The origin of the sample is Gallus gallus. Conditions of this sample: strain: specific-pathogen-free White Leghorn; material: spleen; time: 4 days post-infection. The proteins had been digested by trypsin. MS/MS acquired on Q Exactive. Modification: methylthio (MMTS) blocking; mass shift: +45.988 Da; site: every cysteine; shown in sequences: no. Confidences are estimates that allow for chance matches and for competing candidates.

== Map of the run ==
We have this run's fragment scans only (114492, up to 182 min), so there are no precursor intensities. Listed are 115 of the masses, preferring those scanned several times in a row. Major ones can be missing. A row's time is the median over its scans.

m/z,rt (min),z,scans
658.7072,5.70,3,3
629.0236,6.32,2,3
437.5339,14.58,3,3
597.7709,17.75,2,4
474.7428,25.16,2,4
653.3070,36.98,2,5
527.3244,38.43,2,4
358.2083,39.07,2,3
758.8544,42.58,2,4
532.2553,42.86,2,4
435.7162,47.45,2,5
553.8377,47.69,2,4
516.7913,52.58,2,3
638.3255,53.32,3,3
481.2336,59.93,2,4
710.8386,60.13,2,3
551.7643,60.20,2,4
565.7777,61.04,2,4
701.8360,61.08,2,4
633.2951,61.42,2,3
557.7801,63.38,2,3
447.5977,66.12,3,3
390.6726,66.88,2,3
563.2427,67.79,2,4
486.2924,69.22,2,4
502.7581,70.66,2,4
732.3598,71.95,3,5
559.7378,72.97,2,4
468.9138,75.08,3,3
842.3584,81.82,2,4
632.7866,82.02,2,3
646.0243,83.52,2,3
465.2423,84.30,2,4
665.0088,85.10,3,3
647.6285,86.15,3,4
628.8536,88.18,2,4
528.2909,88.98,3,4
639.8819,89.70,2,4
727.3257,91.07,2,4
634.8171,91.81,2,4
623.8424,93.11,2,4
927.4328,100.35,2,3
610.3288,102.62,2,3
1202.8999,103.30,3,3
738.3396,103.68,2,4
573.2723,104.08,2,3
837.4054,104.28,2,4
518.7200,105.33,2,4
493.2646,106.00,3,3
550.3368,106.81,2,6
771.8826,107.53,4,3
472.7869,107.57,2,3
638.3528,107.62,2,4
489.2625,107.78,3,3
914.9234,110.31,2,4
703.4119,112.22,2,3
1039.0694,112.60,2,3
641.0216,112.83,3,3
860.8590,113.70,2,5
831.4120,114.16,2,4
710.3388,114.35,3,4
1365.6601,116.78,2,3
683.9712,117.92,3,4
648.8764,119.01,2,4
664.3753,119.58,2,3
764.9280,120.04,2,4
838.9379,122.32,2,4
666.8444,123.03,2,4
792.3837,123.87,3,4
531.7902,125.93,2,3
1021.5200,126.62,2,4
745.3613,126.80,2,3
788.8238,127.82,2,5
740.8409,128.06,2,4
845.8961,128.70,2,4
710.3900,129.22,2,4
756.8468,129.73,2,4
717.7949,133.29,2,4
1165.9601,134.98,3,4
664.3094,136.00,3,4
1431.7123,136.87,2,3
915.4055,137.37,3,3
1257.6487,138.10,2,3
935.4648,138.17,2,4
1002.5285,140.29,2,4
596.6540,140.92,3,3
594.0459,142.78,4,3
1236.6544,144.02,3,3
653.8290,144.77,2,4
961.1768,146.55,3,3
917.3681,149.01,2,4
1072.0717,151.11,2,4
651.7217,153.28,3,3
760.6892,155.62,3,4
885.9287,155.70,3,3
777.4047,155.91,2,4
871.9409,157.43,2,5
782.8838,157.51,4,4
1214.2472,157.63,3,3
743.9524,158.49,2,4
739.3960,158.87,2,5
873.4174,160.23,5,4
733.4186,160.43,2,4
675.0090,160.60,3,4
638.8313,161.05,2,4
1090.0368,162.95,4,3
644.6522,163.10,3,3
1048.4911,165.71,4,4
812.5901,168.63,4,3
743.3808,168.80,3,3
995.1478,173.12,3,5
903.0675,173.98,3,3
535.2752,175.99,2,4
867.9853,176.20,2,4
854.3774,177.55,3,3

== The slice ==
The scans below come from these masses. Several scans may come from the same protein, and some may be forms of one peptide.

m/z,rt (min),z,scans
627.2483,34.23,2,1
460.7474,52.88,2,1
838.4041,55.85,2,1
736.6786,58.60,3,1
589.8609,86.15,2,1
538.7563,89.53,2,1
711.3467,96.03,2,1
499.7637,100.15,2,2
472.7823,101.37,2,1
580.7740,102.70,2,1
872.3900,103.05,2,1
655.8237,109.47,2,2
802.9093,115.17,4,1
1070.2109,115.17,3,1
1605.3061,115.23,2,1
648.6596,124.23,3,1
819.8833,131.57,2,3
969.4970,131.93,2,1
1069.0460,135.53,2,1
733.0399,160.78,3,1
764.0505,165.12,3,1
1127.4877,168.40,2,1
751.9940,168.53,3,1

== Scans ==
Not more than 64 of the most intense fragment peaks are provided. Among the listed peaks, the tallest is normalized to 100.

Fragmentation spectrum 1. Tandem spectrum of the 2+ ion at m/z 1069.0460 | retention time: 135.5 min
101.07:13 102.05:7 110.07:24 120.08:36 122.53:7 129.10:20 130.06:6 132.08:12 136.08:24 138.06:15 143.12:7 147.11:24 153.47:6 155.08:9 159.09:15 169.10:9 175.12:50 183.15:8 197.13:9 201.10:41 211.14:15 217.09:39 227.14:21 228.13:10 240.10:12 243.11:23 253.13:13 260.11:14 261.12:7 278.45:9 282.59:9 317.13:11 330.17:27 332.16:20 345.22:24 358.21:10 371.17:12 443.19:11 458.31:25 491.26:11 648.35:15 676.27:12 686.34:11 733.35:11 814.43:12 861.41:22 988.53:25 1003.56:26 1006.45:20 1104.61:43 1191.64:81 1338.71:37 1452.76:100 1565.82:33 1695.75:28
Assigned peaks:
- 175.12: y1 +R
- 345.22: y3 +AV
- 458.31: y4 +L
- 1003.56: y9
- 1104.61: y10 +T
- 1191.64: y11 +S
- 1338.71: y12 +F
- 1452.76: y13 +N
- 1565.82: y14 +L
- 443.19: b4
- 228.13: internal LN
- 243.11: internal NQ
- 371.17: internal NQQ
- 101.07: Imm-Q
- 102.05: Imm-E
- 120.08: Imm-F
First choice: AENQQLNFSTGNFNILAVR as its M+1 isotope
Confidence: confident

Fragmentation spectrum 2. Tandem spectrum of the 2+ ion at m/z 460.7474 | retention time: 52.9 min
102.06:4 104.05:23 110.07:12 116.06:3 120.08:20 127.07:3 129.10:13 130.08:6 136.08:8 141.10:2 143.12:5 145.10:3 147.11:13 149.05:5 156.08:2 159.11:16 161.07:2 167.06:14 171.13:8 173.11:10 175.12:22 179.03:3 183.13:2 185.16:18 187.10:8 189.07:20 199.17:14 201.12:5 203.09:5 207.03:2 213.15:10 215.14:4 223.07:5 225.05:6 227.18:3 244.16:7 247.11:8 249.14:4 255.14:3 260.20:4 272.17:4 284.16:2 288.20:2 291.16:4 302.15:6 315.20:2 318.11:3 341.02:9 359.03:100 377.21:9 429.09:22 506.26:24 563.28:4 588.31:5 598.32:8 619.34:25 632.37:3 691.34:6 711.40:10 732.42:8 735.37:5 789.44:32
Assigned peaks:
- 175.12: y1 +R
- 377.21: y3 +TT
- 506.26: y4 +E
- 619.34: y5 +I
- 732.42: y6 +L
- 789.44: y7 +G
- 189.07: b2 +MG
- 302.15: b3 +L
- 161.07: a2
- 102.06: Imm-E
- 104.05: Imm-M
First choice: MGLIETTR
Confidence: confident

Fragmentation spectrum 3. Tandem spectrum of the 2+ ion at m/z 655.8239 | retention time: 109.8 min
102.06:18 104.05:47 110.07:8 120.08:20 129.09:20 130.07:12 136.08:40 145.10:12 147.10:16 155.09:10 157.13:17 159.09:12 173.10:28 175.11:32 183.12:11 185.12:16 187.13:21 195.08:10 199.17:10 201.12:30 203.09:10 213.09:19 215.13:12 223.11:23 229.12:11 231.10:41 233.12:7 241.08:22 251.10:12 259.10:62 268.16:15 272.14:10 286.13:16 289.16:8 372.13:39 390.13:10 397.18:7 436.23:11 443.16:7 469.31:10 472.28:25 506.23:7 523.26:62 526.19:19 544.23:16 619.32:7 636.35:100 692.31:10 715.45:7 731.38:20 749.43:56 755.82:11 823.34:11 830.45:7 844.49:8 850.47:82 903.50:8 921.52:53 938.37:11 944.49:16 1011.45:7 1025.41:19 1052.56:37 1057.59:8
Assigned peaks:
- 289.16: y2 +NR
- 436.23: y3 +F
- 523.26: y4 +S
- 636.35: y5 +L
- 749.43: y6 +I
- 850.47: y7 +T
- 921.52: y8 +A
- 1052.56: y9 +M
- 259.10: b2 +EE
- 390.13: b3 +M
- 272.14: y2-NH3
- 506.23: y4-NH3
- 619.32: y5-NH3
- 903.50: y8-H2O
- 241.08: b2-H2O
- 443.16: b4-H2O
- 102.06: a1
- 231.10: a2
- 104.05: Imm-M
- 120.08: Imm-F
First choice: EEMATILSFNR
Confidence: possible
Other contenders: EEMATLLSFNR (possible)
Leucine and isoleucine cannot be told apart here.

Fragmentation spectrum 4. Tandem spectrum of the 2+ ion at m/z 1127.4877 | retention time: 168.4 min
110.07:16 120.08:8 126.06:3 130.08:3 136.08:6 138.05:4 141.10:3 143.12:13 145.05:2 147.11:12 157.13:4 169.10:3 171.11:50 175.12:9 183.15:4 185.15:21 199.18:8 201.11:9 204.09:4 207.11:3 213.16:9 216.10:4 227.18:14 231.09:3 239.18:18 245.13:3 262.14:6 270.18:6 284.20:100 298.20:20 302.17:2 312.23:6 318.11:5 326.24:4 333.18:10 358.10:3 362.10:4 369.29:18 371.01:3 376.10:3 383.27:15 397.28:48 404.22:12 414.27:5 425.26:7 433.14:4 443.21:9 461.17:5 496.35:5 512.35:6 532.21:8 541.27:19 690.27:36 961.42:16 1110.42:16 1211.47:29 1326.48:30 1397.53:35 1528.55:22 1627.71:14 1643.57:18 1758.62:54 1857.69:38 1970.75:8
Assigned peaks:
- 147.11: y1 +K
- 262.14: y2 +D
- 333.18: y3 +A
- 404.22: y4 +A
- 541.27: y5 +H
- 690.27: y6 +C
- 961.42: y9 +GTI
- 1110.42: y10 +C
- 1211.47: y11 +T
- 1326.48: y12 +D
- 1397.53: y13 +A
- 1758.62: y16 +DDM
- 1857.69: y17 +V
- 1970.75: y18 +L
- 171.11: b2 +VA
- 284.20: b3 +I
- 397.28: b4 +L
- 496.35: b5 +V
- 143.12: a2
- 369.29: a4
- 199.18: internal IL-CO
- 213.16: internal LV
- 227.18: internal IL
- 318.11: internal DMA
- 326.24: internal ILV
- 362.10: internal DDM
- 433.14: internal DDMA
- 443.21: internal LVDD
- 110.07: Imm-H
First choice: VAILVDDMADTCGTICHAADK
Confidence: confident

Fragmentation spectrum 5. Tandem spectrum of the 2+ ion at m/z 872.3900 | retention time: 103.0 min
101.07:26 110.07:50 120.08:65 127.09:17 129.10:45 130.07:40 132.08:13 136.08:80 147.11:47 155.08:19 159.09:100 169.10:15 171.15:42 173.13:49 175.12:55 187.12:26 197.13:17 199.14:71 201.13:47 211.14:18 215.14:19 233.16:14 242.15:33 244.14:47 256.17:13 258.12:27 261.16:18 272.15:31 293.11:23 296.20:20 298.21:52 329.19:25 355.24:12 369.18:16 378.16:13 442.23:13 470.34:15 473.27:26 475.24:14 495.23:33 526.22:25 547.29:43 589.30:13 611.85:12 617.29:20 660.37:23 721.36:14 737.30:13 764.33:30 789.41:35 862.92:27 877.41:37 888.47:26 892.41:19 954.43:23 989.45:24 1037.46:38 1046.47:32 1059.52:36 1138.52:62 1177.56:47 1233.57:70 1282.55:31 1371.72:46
Assigned peaks:
- 175.12: y1 +R
- 547.29: y5
- 660.37: y6 +I
- 789.41: y7 +E
- 888.47: y8 +V
- 1037.46: y9 +C
- 1138.52: y10 +T
- 101.07: Imm-Q
- 120.08: Imm-F
First choice: FSNQETCVEIGESVR
Confidence: confident

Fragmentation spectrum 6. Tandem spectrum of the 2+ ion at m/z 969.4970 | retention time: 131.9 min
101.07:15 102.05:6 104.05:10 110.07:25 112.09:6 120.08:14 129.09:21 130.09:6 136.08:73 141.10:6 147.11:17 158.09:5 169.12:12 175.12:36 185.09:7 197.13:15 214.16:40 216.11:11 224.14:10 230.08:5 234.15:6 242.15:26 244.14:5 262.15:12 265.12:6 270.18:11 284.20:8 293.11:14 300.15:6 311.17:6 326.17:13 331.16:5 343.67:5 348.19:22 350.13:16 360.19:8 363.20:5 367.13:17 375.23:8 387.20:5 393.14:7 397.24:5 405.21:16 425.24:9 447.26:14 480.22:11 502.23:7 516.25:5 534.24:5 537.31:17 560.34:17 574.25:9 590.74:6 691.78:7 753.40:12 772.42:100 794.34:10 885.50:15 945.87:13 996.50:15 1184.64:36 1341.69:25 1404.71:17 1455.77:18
Assigned peaks:
- 147.11: y1 +K
- 234.15: y2 +S
- 348.19: y3 +N
- 447.26: y4 +V
- 560.34: y5 +I
- 772.42: y7 +PD
- 885.50: y8 +I
- 1184.64: y11 +GIE
- 1404.71: y13 +GY
- 242.15: b2 +QL
- 405.21: b3 +Y
- 130.09: y1-NH3
- 331.16: y3-NH3
- 224.14: b2-H2O
- 387.20: b3-H2O
- 516.25: b4-H2O
- 574.25: b5-NH3
- 794.34: b7-NH3
- 101.07: a1
- 265.12: internal YE-CO
- 293.11: internal YE
- 300.15: internal GIE
- 326.17: internal IPD
- 350.13: internal YEG
- 136.08: Imm-Y
First choice: QLYEGYGIEIPDIVNSK
Confidence: confident

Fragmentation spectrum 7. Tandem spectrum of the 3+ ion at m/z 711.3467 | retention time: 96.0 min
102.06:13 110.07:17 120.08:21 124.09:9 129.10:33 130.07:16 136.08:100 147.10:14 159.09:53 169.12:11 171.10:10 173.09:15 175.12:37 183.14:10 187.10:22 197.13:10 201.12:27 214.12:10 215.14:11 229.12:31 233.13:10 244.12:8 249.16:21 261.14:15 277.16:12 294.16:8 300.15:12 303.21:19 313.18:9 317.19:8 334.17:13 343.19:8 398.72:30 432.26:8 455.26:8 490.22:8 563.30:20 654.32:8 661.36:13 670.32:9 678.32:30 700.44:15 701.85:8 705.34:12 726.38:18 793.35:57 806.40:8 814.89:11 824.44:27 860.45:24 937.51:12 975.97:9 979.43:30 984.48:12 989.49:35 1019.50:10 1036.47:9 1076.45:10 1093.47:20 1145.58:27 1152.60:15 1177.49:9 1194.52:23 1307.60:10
Assigned peaks: none made
First choice: not identified

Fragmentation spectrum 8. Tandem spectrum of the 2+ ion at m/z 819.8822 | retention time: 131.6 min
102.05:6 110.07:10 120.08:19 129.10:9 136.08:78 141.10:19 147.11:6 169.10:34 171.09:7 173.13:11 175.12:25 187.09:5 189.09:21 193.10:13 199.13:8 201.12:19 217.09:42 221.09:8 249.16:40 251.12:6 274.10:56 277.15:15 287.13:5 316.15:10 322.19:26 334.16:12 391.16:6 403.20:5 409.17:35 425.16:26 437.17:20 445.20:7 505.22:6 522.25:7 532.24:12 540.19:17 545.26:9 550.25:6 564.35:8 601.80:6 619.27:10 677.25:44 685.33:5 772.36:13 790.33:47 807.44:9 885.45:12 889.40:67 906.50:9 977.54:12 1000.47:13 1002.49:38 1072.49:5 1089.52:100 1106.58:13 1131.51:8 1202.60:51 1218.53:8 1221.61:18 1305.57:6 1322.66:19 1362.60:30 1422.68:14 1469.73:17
Assigned peaks:
- 175.12: y1 +R
- 322.19: y2 +F
- 685.33: y5 +TFD
- 772.36: y6 +S
- 885.45: y7 +L
- 1000.47: y8 +D
- 1131.51: y9 +M
- 1218.53: y10 +S
- 1305.57: y11 +S
- 1362.60: y12 +G
- 277.15: b2 +YL
- 403.20: b4-H2O
- 249.16: a2
- 136.08: Imm-Y
First choice: YLGSSMDLSTFDFR
Confidence: probable

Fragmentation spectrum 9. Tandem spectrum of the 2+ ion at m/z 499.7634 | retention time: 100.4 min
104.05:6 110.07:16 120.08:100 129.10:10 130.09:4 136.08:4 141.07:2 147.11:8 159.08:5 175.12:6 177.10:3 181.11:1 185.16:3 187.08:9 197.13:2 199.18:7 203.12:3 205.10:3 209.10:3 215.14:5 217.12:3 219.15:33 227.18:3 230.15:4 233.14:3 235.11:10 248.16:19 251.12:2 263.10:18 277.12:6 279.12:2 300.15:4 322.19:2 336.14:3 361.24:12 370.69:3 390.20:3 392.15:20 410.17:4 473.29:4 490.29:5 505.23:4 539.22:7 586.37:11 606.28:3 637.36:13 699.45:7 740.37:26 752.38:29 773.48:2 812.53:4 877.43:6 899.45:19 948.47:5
Assigned peaks:
- 147.11: y1 +K
- 248.16: y2 +T
- 361.24: y3 +L
- 490.29: y4 +E
- 637.36: y5 +F
- 752.38: y6 +D
- 899.45: y7 +F
- 129.10: y1-H2O
- 130.09: y1-NH3
- 230.15: y2-H2O
- 219.15: a2
- 235.11: internal FD-CO
- 263.10: internal FD
- 277.12: internal FE
- 390.20: internal FEL
- 392.15: internal DFE
- 410.17: internal FDF
- 505.23: internal DFEL
- 539.22: internal FDFE
- 120.08: Imm-F
First choice: VFDFELTK
Confidence: confident
Further peaks fit a co-eluting peptide: GELLLQLGR, charge 2, m/z 499.80; its peaks: y1 175.12, b3 300.15, y4 473.29, y5 586.37, y6 699.45, y7 812.53

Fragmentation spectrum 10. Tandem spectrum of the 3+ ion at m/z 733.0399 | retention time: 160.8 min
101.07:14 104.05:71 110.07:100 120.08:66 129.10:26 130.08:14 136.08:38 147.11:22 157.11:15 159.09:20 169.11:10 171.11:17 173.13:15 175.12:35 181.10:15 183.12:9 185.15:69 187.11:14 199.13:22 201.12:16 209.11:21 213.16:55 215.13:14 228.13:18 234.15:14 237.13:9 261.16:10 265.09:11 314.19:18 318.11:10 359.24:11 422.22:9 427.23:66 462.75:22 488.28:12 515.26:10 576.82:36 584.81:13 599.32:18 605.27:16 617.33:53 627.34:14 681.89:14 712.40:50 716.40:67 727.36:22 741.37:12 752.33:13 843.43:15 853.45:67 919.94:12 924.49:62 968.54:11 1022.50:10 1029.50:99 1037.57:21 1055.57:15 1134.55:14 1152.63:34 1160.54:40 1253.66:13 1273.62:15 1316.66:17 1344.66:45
Assigned peaks:
- 175.12: y1 +R
- 359.24: y3 +IA
- 488.28: y4 +E
- 617.33: y5 +E
- 716.40: y6 +V
- 853.45: y7 +H
- 427.23: y7(2+)
- 924.49: y8 +A
- 462.75: y8(2+)
- 1037.57: y9 +L
- 584.81: y10(2+) +M
- 599.32: b5
- 712.40: b6 +L
- 843.43: b7 +M
- 422.22: b7(2+)
- 1029.50: b9 +AD
- 515.26: b9(2+)
- 1160.54: b10 +M
- 1273.62: b11 +L
- 1344.66: b12 +A
- 741.37: b13(2+) +H
- 919.94: b16(2+) +VEE
- 727.36: parent-NH3(3+)
- 237.13: internal HV
- 318.11: internal MAD
- 104.05: Imm-M
- 110.07: Imm-H
First choice: RLEEALMADMLAHVEEIAR
Confidence: confident

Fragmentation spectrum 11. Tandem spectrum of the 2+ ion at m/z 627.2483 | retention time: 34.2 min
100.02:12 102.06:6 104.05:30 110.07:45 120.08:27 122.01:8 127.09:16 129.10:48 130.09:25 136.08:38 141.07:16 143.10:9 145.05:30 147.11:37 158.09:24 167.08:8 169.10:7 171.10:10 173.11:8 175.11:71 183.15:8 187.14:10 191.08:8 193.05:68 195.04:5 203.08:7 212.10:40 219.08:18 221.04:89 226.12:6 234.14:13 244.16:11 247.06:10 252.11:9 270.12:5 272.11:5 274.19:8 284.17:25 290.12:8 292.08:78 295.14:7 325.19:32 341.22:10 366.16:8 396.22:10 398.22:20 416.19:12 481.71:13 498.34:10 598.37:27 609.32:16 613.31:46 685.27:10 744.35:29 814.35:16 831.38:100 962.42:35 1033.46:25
Assigned peaks:
- 147.11: y1 +K
- 284.17: y2 +H
- 398.22: y3 +N
- 613.31: y5 +SQ
- 744.35: y6 +M
- 831.38: y7 +S
- 416.19: y7(2+)
- 962.42: y8 +M
- 481.71: y8(2+)
- 1033.46: y9 +A
- 221.04: b2 +AC
- 292.08: b3 +A
- 129.10: y1-H2O
- 130.09: y1-NH3
- 814.35: y7-NH3
- 193.05: a2
- 191.08: internal MS-CO
- 203.08: internal AM
- 219.08: internal MS
- 252.11: internal NH
- 272.11: internal AMS-H2O
- 290.12: internal AMS
- 104.05: Imm-M
- 110.07: Imm-H
First choice: ACAMSMSQNHK
Confidence: confident

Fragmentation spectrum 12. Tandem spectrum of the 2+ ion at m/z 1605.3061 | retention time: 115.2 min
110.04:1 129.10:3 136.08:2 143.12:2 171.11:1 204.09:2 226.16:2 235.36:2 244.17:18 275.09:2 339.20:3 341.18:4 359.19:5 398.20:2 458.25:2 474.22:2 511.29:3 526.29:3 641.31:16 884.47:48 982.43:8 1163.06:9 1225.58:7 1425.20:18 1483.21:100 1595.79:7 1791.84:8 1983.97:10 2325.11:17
Assigned peaks:
- 244.17: y2 +PK
- 359.19: y3 +D
- 474.22: y4 +D
- 884.47: y8
- 1225.58: y11 +PED
- 171.11: b2 +GI
- 2325.11: b22
- 1163.06: b22(2+)
- 1483.21: b28(2+)
- 129.10: y1-H2O
- 226.16: y2-H2O
- 341.18: y3-H2O
- 339.20: b4-H2O
- 511.29: b6-H2O
- 143.12: a2
- 1595.79: parent-H2O(2+)
- 641.31: internal PSLLDD
- 136.08: Imm-Y
First choice: GISVTAYSPLGSPDRPWAKPEDPSLLDDPK as its M+1 isotope
Confidence: possible

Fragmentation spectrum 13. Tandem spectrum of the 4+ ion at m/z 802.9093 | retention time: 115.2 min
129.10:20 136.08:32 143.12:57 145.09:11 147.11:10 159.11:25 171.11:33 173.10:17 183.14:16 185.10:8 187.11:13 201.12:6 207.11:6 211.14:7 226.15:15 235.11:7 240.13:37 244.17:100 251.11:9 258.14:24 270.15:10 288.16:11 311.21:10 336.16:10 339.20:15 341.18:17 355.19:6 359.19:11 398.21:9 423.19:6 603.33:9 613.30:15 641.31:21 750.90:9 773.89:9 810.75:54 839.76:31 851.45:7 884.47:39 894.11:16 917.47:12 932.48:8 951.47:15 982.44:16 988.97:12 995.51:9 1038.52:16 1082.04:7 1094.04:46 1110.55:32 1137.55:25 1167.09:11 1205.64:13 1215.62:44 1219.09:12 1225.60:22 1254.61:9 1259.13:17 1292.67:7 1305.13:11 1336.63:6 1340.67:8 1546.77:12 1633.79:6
Assigned peaks:
- 147.11: y1 +K
- 244.17: y2 +P
- 359.19: y3 +D
- 884.47: y8
- 1225.60: y11 +PED
- 613.30: y11(2+)
- 932.48: y16(2+)
- 1038.52: y18(2+) +PD
- 1082.04: y19(2+) +S
- 1110.55: y20(2+) +G
- 1167.09: y21(2+) +L
- 1215.62: y22(2+) +P
- 810.75: y22(3+)
- 1259.13: y23(2+) +S
- 839.76: y23(3+)
- 1340.67: y24(2+) +Y
- 894.11: y24(3+)
- 951.47: y26(3+) +TA
- 171.11: b2 +GI
- 258.14: b3 +S
- 129.10: y1-H2O
- 341.18: y3-H2O
- 240.13: b3-H2O
- 339.20: b4-H2O
- 143.12: a2
- 159.11: internal SV-CO
- 187.11: internal SV
- 201.12: internal IS
- 207.11: internal AY-CO
- 235.11: internal AY
- 336.16: internal TAY
- 423.19: internal TAYS
- 641.31: internal PSLLDD
- 136.08: Imm-Y
First choice: GISVTAYSPLGSPDRPWAKPEDPSLLDDPK
Confidence: confident

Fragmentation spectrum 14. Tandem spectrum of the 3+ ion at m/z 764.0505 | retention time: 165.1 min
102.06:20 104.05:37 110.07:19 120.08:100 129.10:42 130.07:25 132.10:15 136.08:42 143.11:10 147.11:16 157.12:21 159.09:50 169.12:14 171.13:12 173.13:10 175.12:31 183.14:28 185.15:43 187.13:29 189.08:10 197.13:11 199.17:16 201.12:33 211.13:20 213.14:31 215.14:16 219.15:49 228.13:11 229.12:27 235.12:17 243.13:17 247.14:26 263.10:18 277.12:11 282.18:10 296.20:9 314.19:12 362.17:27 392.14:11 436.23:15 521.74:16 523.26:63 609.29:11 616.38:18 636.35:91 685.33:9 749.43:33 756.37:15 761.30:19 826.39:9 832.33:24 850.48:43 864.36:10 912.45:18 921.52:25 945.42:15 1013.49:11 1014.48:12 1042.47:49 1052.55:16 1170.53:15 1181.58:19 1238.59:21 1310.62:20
Assigned peaks:
- 175.12: y1 +R
- 436.23: y3 +FN
- 523.26: y4 +S
- 636.35: y5 +L
- 749.43: y6 +I
- 850.48: y7 +T
- 921.52: y8 +A
- 1052.55: y9 +M
- 1181.58: y10 +E
- 1310.62: y11 +E
- 362.17: b3 +VFD
- 1238.59: b10
- 685.33: b11(2+) +M
- 1013.49: y17-H2O(2+)
- 219.15: a2
- 392.14: internal DFE
- 102.06: Imm-E
- 104.05: Imm-M
- 120.08: Imm-F
First choice: VFDFELTKEEMATILSFNR
Confidence: possible
Other contenders: VFDFELTKEEMATLLSFNR (possible)
Leucine and isoleucine cannot be told apart here.

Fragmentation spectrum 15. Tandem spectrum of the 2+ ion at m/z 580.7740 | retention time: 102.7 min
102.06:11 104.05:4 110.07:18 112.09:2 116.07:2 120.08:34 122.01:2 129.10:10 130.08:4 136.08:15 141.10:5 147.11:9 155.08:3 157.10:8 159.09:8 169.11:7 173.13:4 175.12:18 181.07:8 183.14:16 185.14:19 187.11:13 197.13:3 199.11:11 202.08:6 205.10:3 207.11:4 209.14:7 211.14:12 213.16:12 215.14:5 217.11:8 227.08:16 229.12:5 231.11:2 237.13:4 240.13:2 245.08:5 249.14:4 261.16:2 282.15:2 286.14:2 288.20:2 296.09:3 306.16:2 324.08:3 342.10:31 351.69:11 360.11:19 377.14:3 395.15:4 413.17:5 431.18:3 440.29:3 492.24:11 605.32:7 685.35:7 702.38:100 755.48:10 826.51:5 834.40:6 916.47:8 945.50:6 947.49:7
Assigned peaks:
- 492.24: y3 +MWR
- 605.32: y4 +L
- 702.38: y5 +P
- 351.69: y5(2+)
- 916.47: y7 +DV
- 685.35: y5-NH3
- 102.06: a1
- 104.05: Imm-M
- 112.09: Imm-R-NH3
First choice: EDDVPLMWR
Confidence: confident

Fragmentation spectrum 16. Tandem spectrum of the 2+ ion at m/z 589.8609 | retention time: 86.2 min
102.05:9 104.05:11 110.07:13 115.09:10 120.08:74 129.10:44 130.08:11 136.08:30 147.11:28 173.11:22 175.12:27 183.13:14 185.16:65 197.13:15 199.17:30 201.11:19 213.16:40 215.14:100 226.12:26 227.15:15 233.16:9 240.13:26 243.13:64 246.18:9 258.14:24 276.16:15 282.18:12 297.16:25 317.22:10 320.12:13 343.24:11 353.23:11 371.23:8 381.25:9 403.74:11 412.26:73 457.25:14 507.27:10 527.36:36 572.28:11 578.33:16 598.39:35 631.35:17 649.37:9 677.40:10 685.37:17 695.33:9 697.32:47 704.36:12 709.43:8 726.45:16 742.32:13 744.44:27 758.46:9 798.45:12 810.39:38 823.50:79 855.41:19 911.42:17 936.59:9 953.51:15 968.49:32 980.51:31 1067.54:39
Assigned peaks:
- 147.11: y1 +K
- 317.22: y3 +AV
- 527.36: y5 +PI
- 598.39: y6 +A
- 726.45: y7 +Q
- 823.50: y8 +P
- 412.26: y8(2+)
- 936.59: y9 +L
- 243.13: b2 +EI
- 130.08: y1-NH3
- 709.43: y7-NH3
- 403.74: y8-NH3(2+)
- 102.05: a1
- 215.14: a2
- 282.18: internal API
- 297.16: internal PQA
- 381.25: internal PIAV
- 578.33: internal PQAPIA
First choice: EILPQAPIAVK
Confidence: confident
Further peaks fit a co-eluting peptide: KEPEPNFQLLDNPAR, charge 3, m/z 589.97; its peaks: y1 175.12, b2 258.14, y4 457.25, y5 572.28, y6 685.37, b6 695.33, y7 798.45

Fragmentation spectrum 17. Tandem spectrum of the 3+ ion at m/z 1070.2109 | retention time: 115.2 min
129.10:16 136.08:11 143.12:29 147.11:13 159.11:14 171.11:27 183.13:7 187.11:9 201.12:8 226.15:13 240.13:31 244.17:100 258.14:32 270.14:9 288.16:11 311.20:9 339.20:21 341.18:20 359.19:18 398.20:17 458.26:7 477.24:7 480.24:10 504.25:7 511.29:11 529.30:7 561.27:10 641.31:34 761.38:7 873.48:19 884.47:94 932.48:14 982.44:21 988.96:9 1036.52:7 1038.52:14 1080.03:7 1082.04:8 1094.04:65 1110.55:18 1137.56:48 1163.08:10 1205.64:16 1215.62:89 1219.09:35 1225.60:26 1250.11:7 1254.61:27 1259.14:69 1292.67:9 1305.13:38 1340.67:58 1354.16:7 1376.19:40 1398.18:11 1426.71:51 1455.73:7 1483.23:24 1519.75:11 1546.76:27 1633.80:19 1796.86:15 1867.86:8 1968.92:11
The same neutral mass as scan 13, at another charge and at about the same time. The peaks in common include scan 13's y11, y16(2+), y18(2+), y19(2+), y20(2+), y22(2+), y23(2+) and y24(2+).
Assigned peaks:
- 147.11: y1 +K
- 244.17: y2 +P
- 359.19: y3 +D
- 884.47: y8
- 1225.60: y11 +PED
- 932.48: y16(2+)
- 1038.52: y18(2+) +PD
- 1082.04: y19(2+) +S
- 1110.55: y20(2+) +G
- 1215.62: y22(2+) +PL
- 1259.14: y23(2+) +S
- 1340.67: y24(2+) +Y
- 1376.19: y25(2+) +A
- 1426.71: y26(2+) +T
- 1519.75: y28(2+) +SV
- 171.11: b2 +GI
- 258.14: b3 +S
- 458.26: b5 +VT
- 529.30: b6 +A
- 1163.08: b22(2+)
- 1483.23: b28(2+)
- 129.10: y1-H2O
- 341.18: y3-H2O
- 240.13: b3-H2O
- 339.20: b4-H2O
- 511.29: b6-H2O
- 761.38: b8-H2O
- 143.12: a2
- 201.12: internal IS
- 270.14: internal SVT-H2O
- 288.16: internal SVT
- 641.31: internal PSLLDD
- 136.08: Imm-Y
First choice: GISVTAYSPLGSPDRPWAKPEDPSLLDDPK
Confidence: confident

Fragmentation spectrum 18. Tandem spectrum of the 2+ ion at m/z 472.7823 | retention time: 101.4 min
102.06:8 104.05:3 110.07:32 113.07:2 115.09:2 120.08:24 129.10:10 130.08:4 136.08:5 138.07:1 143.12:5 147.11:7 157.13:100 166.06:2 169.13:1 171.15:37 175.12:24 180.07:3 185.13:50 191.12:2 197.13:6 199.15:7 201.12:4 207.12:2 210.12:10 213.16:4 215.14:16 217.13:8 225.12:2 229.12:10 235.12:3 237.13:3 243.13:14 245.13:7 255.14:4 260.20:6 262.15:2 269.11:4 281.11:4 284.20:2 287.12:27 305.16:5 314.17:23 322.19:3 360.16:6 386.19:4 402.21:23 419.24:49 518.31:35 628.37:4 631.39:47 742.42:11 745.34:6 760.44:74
Assigned peaks:
- 175.12: y1 +R
- 322.19: y2 +F
- 419.24: y3 +P
- 518.31: y4 +V
- 631.39: y5 +I
- 760.44: y6 +E
- 314.17: b3 +ALE
- 305.16: y2-NH3
- 402.21: y3-NH3
- 742.42: y6-H2O
- 157.13: a2
- 169.13: internal VP-CO
- 197.13: internal VP
- 213.16: internal IV
- 215.14: internal LE-CO
- 217.13: internal PF-CO
- 225.12: internal LE-H2O
- 243.13: internal LE
- 245.13: internal PF
- 102.06: Imm-E
- 120.08: Imm-F
First choice: ALEIVPFR
Confidence: confident

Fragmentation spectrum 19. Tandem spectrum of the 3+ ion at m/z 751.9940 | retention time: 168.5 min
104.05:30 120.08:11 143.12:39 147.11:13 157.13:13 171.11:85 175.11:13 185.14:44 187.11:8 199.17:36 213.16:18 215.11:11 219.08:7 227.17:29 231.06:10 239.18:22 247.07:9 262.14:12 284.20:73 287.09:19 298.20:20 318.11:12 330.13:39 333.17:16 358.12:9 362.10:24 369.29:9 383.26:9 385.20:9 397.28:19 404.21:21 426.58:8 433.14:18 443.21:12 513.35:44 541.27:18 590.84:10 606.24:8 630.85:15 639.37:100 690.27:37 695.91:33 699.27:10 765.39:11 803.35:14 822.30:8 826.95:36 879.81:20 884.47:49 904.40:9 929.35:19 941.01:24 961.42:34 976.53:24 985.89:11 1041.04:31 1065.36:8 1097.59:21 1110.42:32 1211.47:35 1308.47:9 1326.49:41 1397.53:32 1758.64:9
The same neutral mass as scan 4, at another charge and at about the same time. Recurring here: scan 4's y5, y6, y9, y10, y11, y12, y13 and y16.
Assigned peaks:
- 147.11: y1 +K
- 262.14: y2 +D
- 333.17: y3 +A
- 404.21: y4 +A
- 541.27: y5 +H
- 690.27: y6 +C
- 803.35: y7 +I
- 904.40: y8 +T
- 961.42: y9 +G
- 1110.42: y10 +C
- 1211.47: y11 +T
- 606.24: y11(2+)
- 1326.49: y12 +D
- 1397.53: y13 +A
- 699.27: y13(2+)
- 822.30: y15(2+) +DM
- 1758.64: y16 +D
- 879.81: y16(2+)
- 929.35: y17(2+) +V
- 985.89: y18(2+) +L
- 171.11: b2 +VA
- 284.20: b3 +I
- 397.28: b4 +L
- 1308.47: y12-H2O
- 143.12: a2
- 369.29: a4
- 213.16: internal LV
- 219.08: internal DM-CO
- 227.17: internal IL
- 231.06: internal DD
- 247.07: internal DM
- 318.11: internal DMA
- 330.13: internal VDD
- 362.10: internal DDM
- 433.14: internal DDMA
- 443.21: internal LVDD
- 104.05: Imm-M
First choice: VAILVDDMADTCGTICHAADK
Confidence: confident

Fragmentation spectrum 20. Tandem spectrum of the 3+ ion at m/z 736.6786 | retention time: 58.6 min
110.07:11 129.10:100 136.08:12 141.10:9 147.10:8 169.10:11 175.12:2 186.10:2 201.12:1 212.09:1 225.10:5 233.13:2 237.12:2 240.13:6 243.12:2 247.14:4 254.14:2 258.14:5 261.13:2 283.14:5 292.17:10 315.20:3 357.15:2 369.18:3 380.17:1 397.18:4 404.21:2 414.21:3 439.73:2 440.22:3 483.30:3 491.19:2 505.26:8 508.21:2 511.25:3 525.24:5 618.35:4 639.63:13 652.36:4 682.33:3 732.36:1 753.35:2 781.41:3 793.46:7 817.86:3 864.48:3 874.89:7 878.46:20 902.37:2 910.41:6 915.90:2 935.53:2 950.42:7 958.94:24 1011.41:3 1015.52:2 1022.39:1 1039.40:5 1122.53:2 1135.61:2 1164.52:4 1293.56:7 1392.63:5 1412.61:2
Assigned peaks:
- 404.21: y3 +QEK
- 505.26: y4 +T
- 618.35: y5 +L
- 781.41: y6 +Y
- 878.46: y7 +P
- 439.73: y7(2+)
- 1015.52: y8 +H
- 1164.52: y9 +C
- 1293.56: y10 +E
- 1392.63: y11 +V
- 817.86: y13(2+) +NQ
- 874.89: y14(2+) +N
- 910.41: y15(2+) +A
- 958.94: y16(2+) +P
- 639.63: y16(3+)
- 682.33: y17(3+) +K
- 292.17: b2 +YK
- 129.10: y1-H2O
- 950.42: y16-NH3(2+)
- 283.14: internal PAN
- 357.15: internal NNQ
- 397.18: internal PANN
- 525.24: internal PANNQ
- 732.36: internal PYLTQE
- 110.07: Imm-H
- 136.08: Imm-Y
First choice: YKPANNQVECHPYLTQEK
Confidence: confident

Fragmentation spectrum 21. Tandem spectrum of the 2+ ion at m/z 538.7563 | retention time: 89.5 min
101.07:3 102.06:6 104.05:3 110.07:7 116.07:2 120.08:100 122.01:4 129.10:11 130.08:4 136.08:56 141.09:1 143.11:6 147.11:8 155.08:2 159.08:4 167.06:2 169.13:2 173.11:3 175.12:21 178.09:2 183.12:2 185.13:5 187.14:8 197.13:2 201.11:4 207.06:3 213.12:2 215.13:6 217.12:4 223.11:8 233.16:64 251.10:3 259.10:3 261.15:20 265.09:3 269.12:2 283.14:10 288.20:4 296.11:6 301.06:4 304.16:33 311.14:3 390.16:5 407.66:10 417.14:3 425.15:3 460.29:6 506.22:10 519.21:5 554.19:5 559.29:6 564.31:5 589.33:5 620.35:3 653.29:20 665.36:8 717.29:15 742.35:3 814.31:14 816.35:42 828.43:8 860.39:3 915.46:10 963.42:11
Assigned peaks:
- 175.12: y1 +R
- 304.16: y2 +E
- 506.22: y4 +SD
- 653.29: y5 +F
- 816.35: y6 +Y
- 963.42: y7 +F
- 283.14: internal FY-CO
- 311.14: internal FY
- 102.06: Imm-E
- 120.08: Imm-F
- 136.08: Imm-Y
First choice: LFYFSDER
Confidence: confident

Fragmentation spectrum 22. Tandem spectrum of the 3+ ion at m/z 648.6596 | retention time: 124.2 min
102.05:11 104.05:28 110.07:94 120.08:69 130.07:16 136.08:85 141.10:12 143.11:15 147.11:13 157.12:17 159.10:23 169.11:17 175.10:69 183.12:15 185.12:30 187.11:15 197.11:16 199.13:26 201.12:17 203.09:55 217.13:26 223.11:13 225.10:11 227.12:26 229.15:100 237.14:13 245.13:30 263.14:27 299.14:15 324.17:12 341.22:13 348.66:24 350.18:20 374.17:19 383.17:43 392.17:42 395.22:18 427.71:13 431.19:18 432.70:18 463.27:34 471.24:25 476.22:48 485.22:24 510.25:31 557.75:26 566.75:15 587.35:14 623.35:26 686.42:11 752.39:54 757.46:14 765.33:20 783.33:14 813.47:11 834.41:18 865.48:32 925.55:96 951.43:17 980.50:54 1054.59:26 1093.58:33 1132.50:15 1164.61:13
Assigned peaks:
- 229.15: y2 +PL
- 395.22: b3 +RTH
- 510.25: b4 +N(+0.98)
- 348.66: b6(2+) +GE
- 783.33: b7 +S
- 392.17: b7(2+)
- 485.22: b9(2+) +VS
- 1132.50: b10 +Y
- 566.75: b10(2+)
- 765.33: b7-H2O
- 383.17: b7-H2O(2+)
- 432.70: b8-H2O(2+)
- 951.43: b9-H2O
- 476.22: b9-H2O(2+)
- 557.75: b10-H2O(2+)
- 324.17: internal SHV
- 471.24: internal FSHV
- 102.05: Imm-E
- 110.07: Imm-H
- 120.08: Imm-F
- 136.08: Imm-Y
First choice: RTHN(+0.98)GESVSYLFSHVPL
Confidence: likely

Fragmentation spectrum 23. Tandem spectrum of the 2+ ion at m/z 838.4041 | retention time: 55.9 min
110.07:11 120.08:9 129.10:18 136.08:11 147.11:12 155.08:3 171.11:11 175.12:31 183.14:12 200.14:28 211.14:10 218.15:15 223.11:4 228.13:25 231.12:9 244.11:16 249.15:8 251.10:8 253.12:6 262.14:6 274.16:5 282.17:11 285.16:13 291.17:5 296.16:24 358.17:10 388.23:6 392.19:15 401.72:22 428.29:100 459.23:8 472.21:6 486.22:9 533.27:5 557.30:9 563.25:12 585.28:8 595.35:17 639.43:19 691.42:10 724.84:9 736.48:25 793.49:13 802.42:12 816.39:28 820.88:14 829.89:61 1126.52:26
Assigned peaks:
- 175.12: y1 +R
- 388.23: y3 +NV
- 802.42: y6 +REE
- 459.23: y7(2+) +D
- 724.84: y12(2+)
- 228.13: b2 +NL
- 285.16: b3 +G
- 533.27: b5 +FT
- 1126.52: y9-NH3
- 829.89: parent-NH3(2+)
- 472.21: internal EENV
- 120.08: Imm-F
First choice: NLGFTPEDREENVR
Confidence: probable

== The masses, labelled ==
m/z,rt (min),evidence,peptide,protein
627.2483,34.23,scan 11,ACAMSMSQNHK,AKR1B1
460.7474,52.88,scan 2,MGLIETTR,ECHDC2
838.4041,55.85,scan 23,NLGFTPEDREENVR,PAPSS1
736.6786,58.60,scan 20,YKPANNQVECHPYLTQEK,AKR1B1
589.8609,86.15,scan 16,EILPQAPIAVK,ECHDC2
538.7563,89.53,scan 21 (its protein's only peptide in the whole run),LFYFSDER,TRAM (rests on one peptide)
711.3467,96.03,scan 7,unassigned,-
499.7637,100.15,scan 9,VFDFELTK,AKR1B1
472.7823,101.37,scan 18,ALEIVPFR,PAPSS1
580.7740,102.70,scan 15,EDDVPLMWR,PAPSS1
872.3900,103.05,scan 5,FSNQETCVEIGESVR,PRPS1L1
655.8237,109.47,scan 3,EEMATILSFNR (I or L uncertain),AKR1B1
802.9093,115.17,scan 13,GISVTAYSPLGSPDRPWAKPEDPSLLDDPK,AKR1B1
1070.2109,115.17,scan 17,GISVTAYSPLGSPDRPWAKPEDPSLLDDPK,AKR1B1
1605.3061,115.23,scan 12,GISVTAYSPLGSPDRPWAKPEDPSLLDDPK as its M+1 isotope (uncertain),"AKR1B1, if the peptide is right"
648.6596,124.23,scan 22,RTHN(+0.98)GESVSYLFSHVPL (uncertain),"PRPS1L1, if the peptide is right"
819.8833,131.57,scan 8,YLGSSMDLSTFDFR,MBD3
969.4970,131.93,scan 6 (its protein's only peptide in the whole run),QLYEGYGIEIPDIVNSK,TMA16 (rests on one peptide)
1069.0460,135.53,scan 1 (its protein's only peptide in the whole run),AENQQLNFSTGNFNILAVR as its M+1 isotope,TRAM (rests on one peptide)
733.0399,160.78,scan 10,RLEEALMADMLAHVEEIAR,MBD3
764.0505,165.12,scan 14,VFDFELTKEEMATILSFNR (I or L uncertain),AKR1B1
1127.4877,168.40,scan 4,VAILVDDMADTCGTICHAADK,PRPS1L1
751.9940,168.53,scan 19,VAILVDDMADTCGTICHAADK,PRPS1L1

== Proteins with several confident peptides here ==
- Scans 1 and 21: 2 peptides of Translocating chain-associated membrane protein (TRAM, Q8AXQ0). These scans cover residues 238-245 and 279-297 of its 374 residues.
- Scans 2 and 16: 2 peptides of Enoyl-CoA hydratase domain containing 2 (ECHDC2, F1NSS6). These scans cover residues 152-159 and 224-234 of its 286 residues.
- Scans 3, 9, 11, 13, 14, 17 and 20: 6 peptides of aldose reductase (AKR1B1, A0A8V0YJV4). These scans cover residues 304-321, 330-359, 402-420 and 424-434 of its 442 residues. Scan 12 may belong here too.
- Scans 4, 5 and 19: 2 peptides of Ribose-phosphate pyrophosphokinase 1 (PRPS1L1, A0A8V0YW10). These scans cover residues 72-86 and 252-272 of its 355 residues. Scan 22 may belong here too.
- Scans 8 and 10: 2 peptides of Methyl-CpG binding domain protein 3 (MBD3, A0A8V1AFX7). These scans cover residues 171-184 and 357-375 of its 408 residues.
- Scans 15, 18 and 23: 3 peptides of 3'-phosphoadenosine 5'-phosphosulfate synthase 1 (PAPSS1, A0A8V0XTM2). These scans cover residues 98-111, 460-468 and 554-561 of its 624 residues.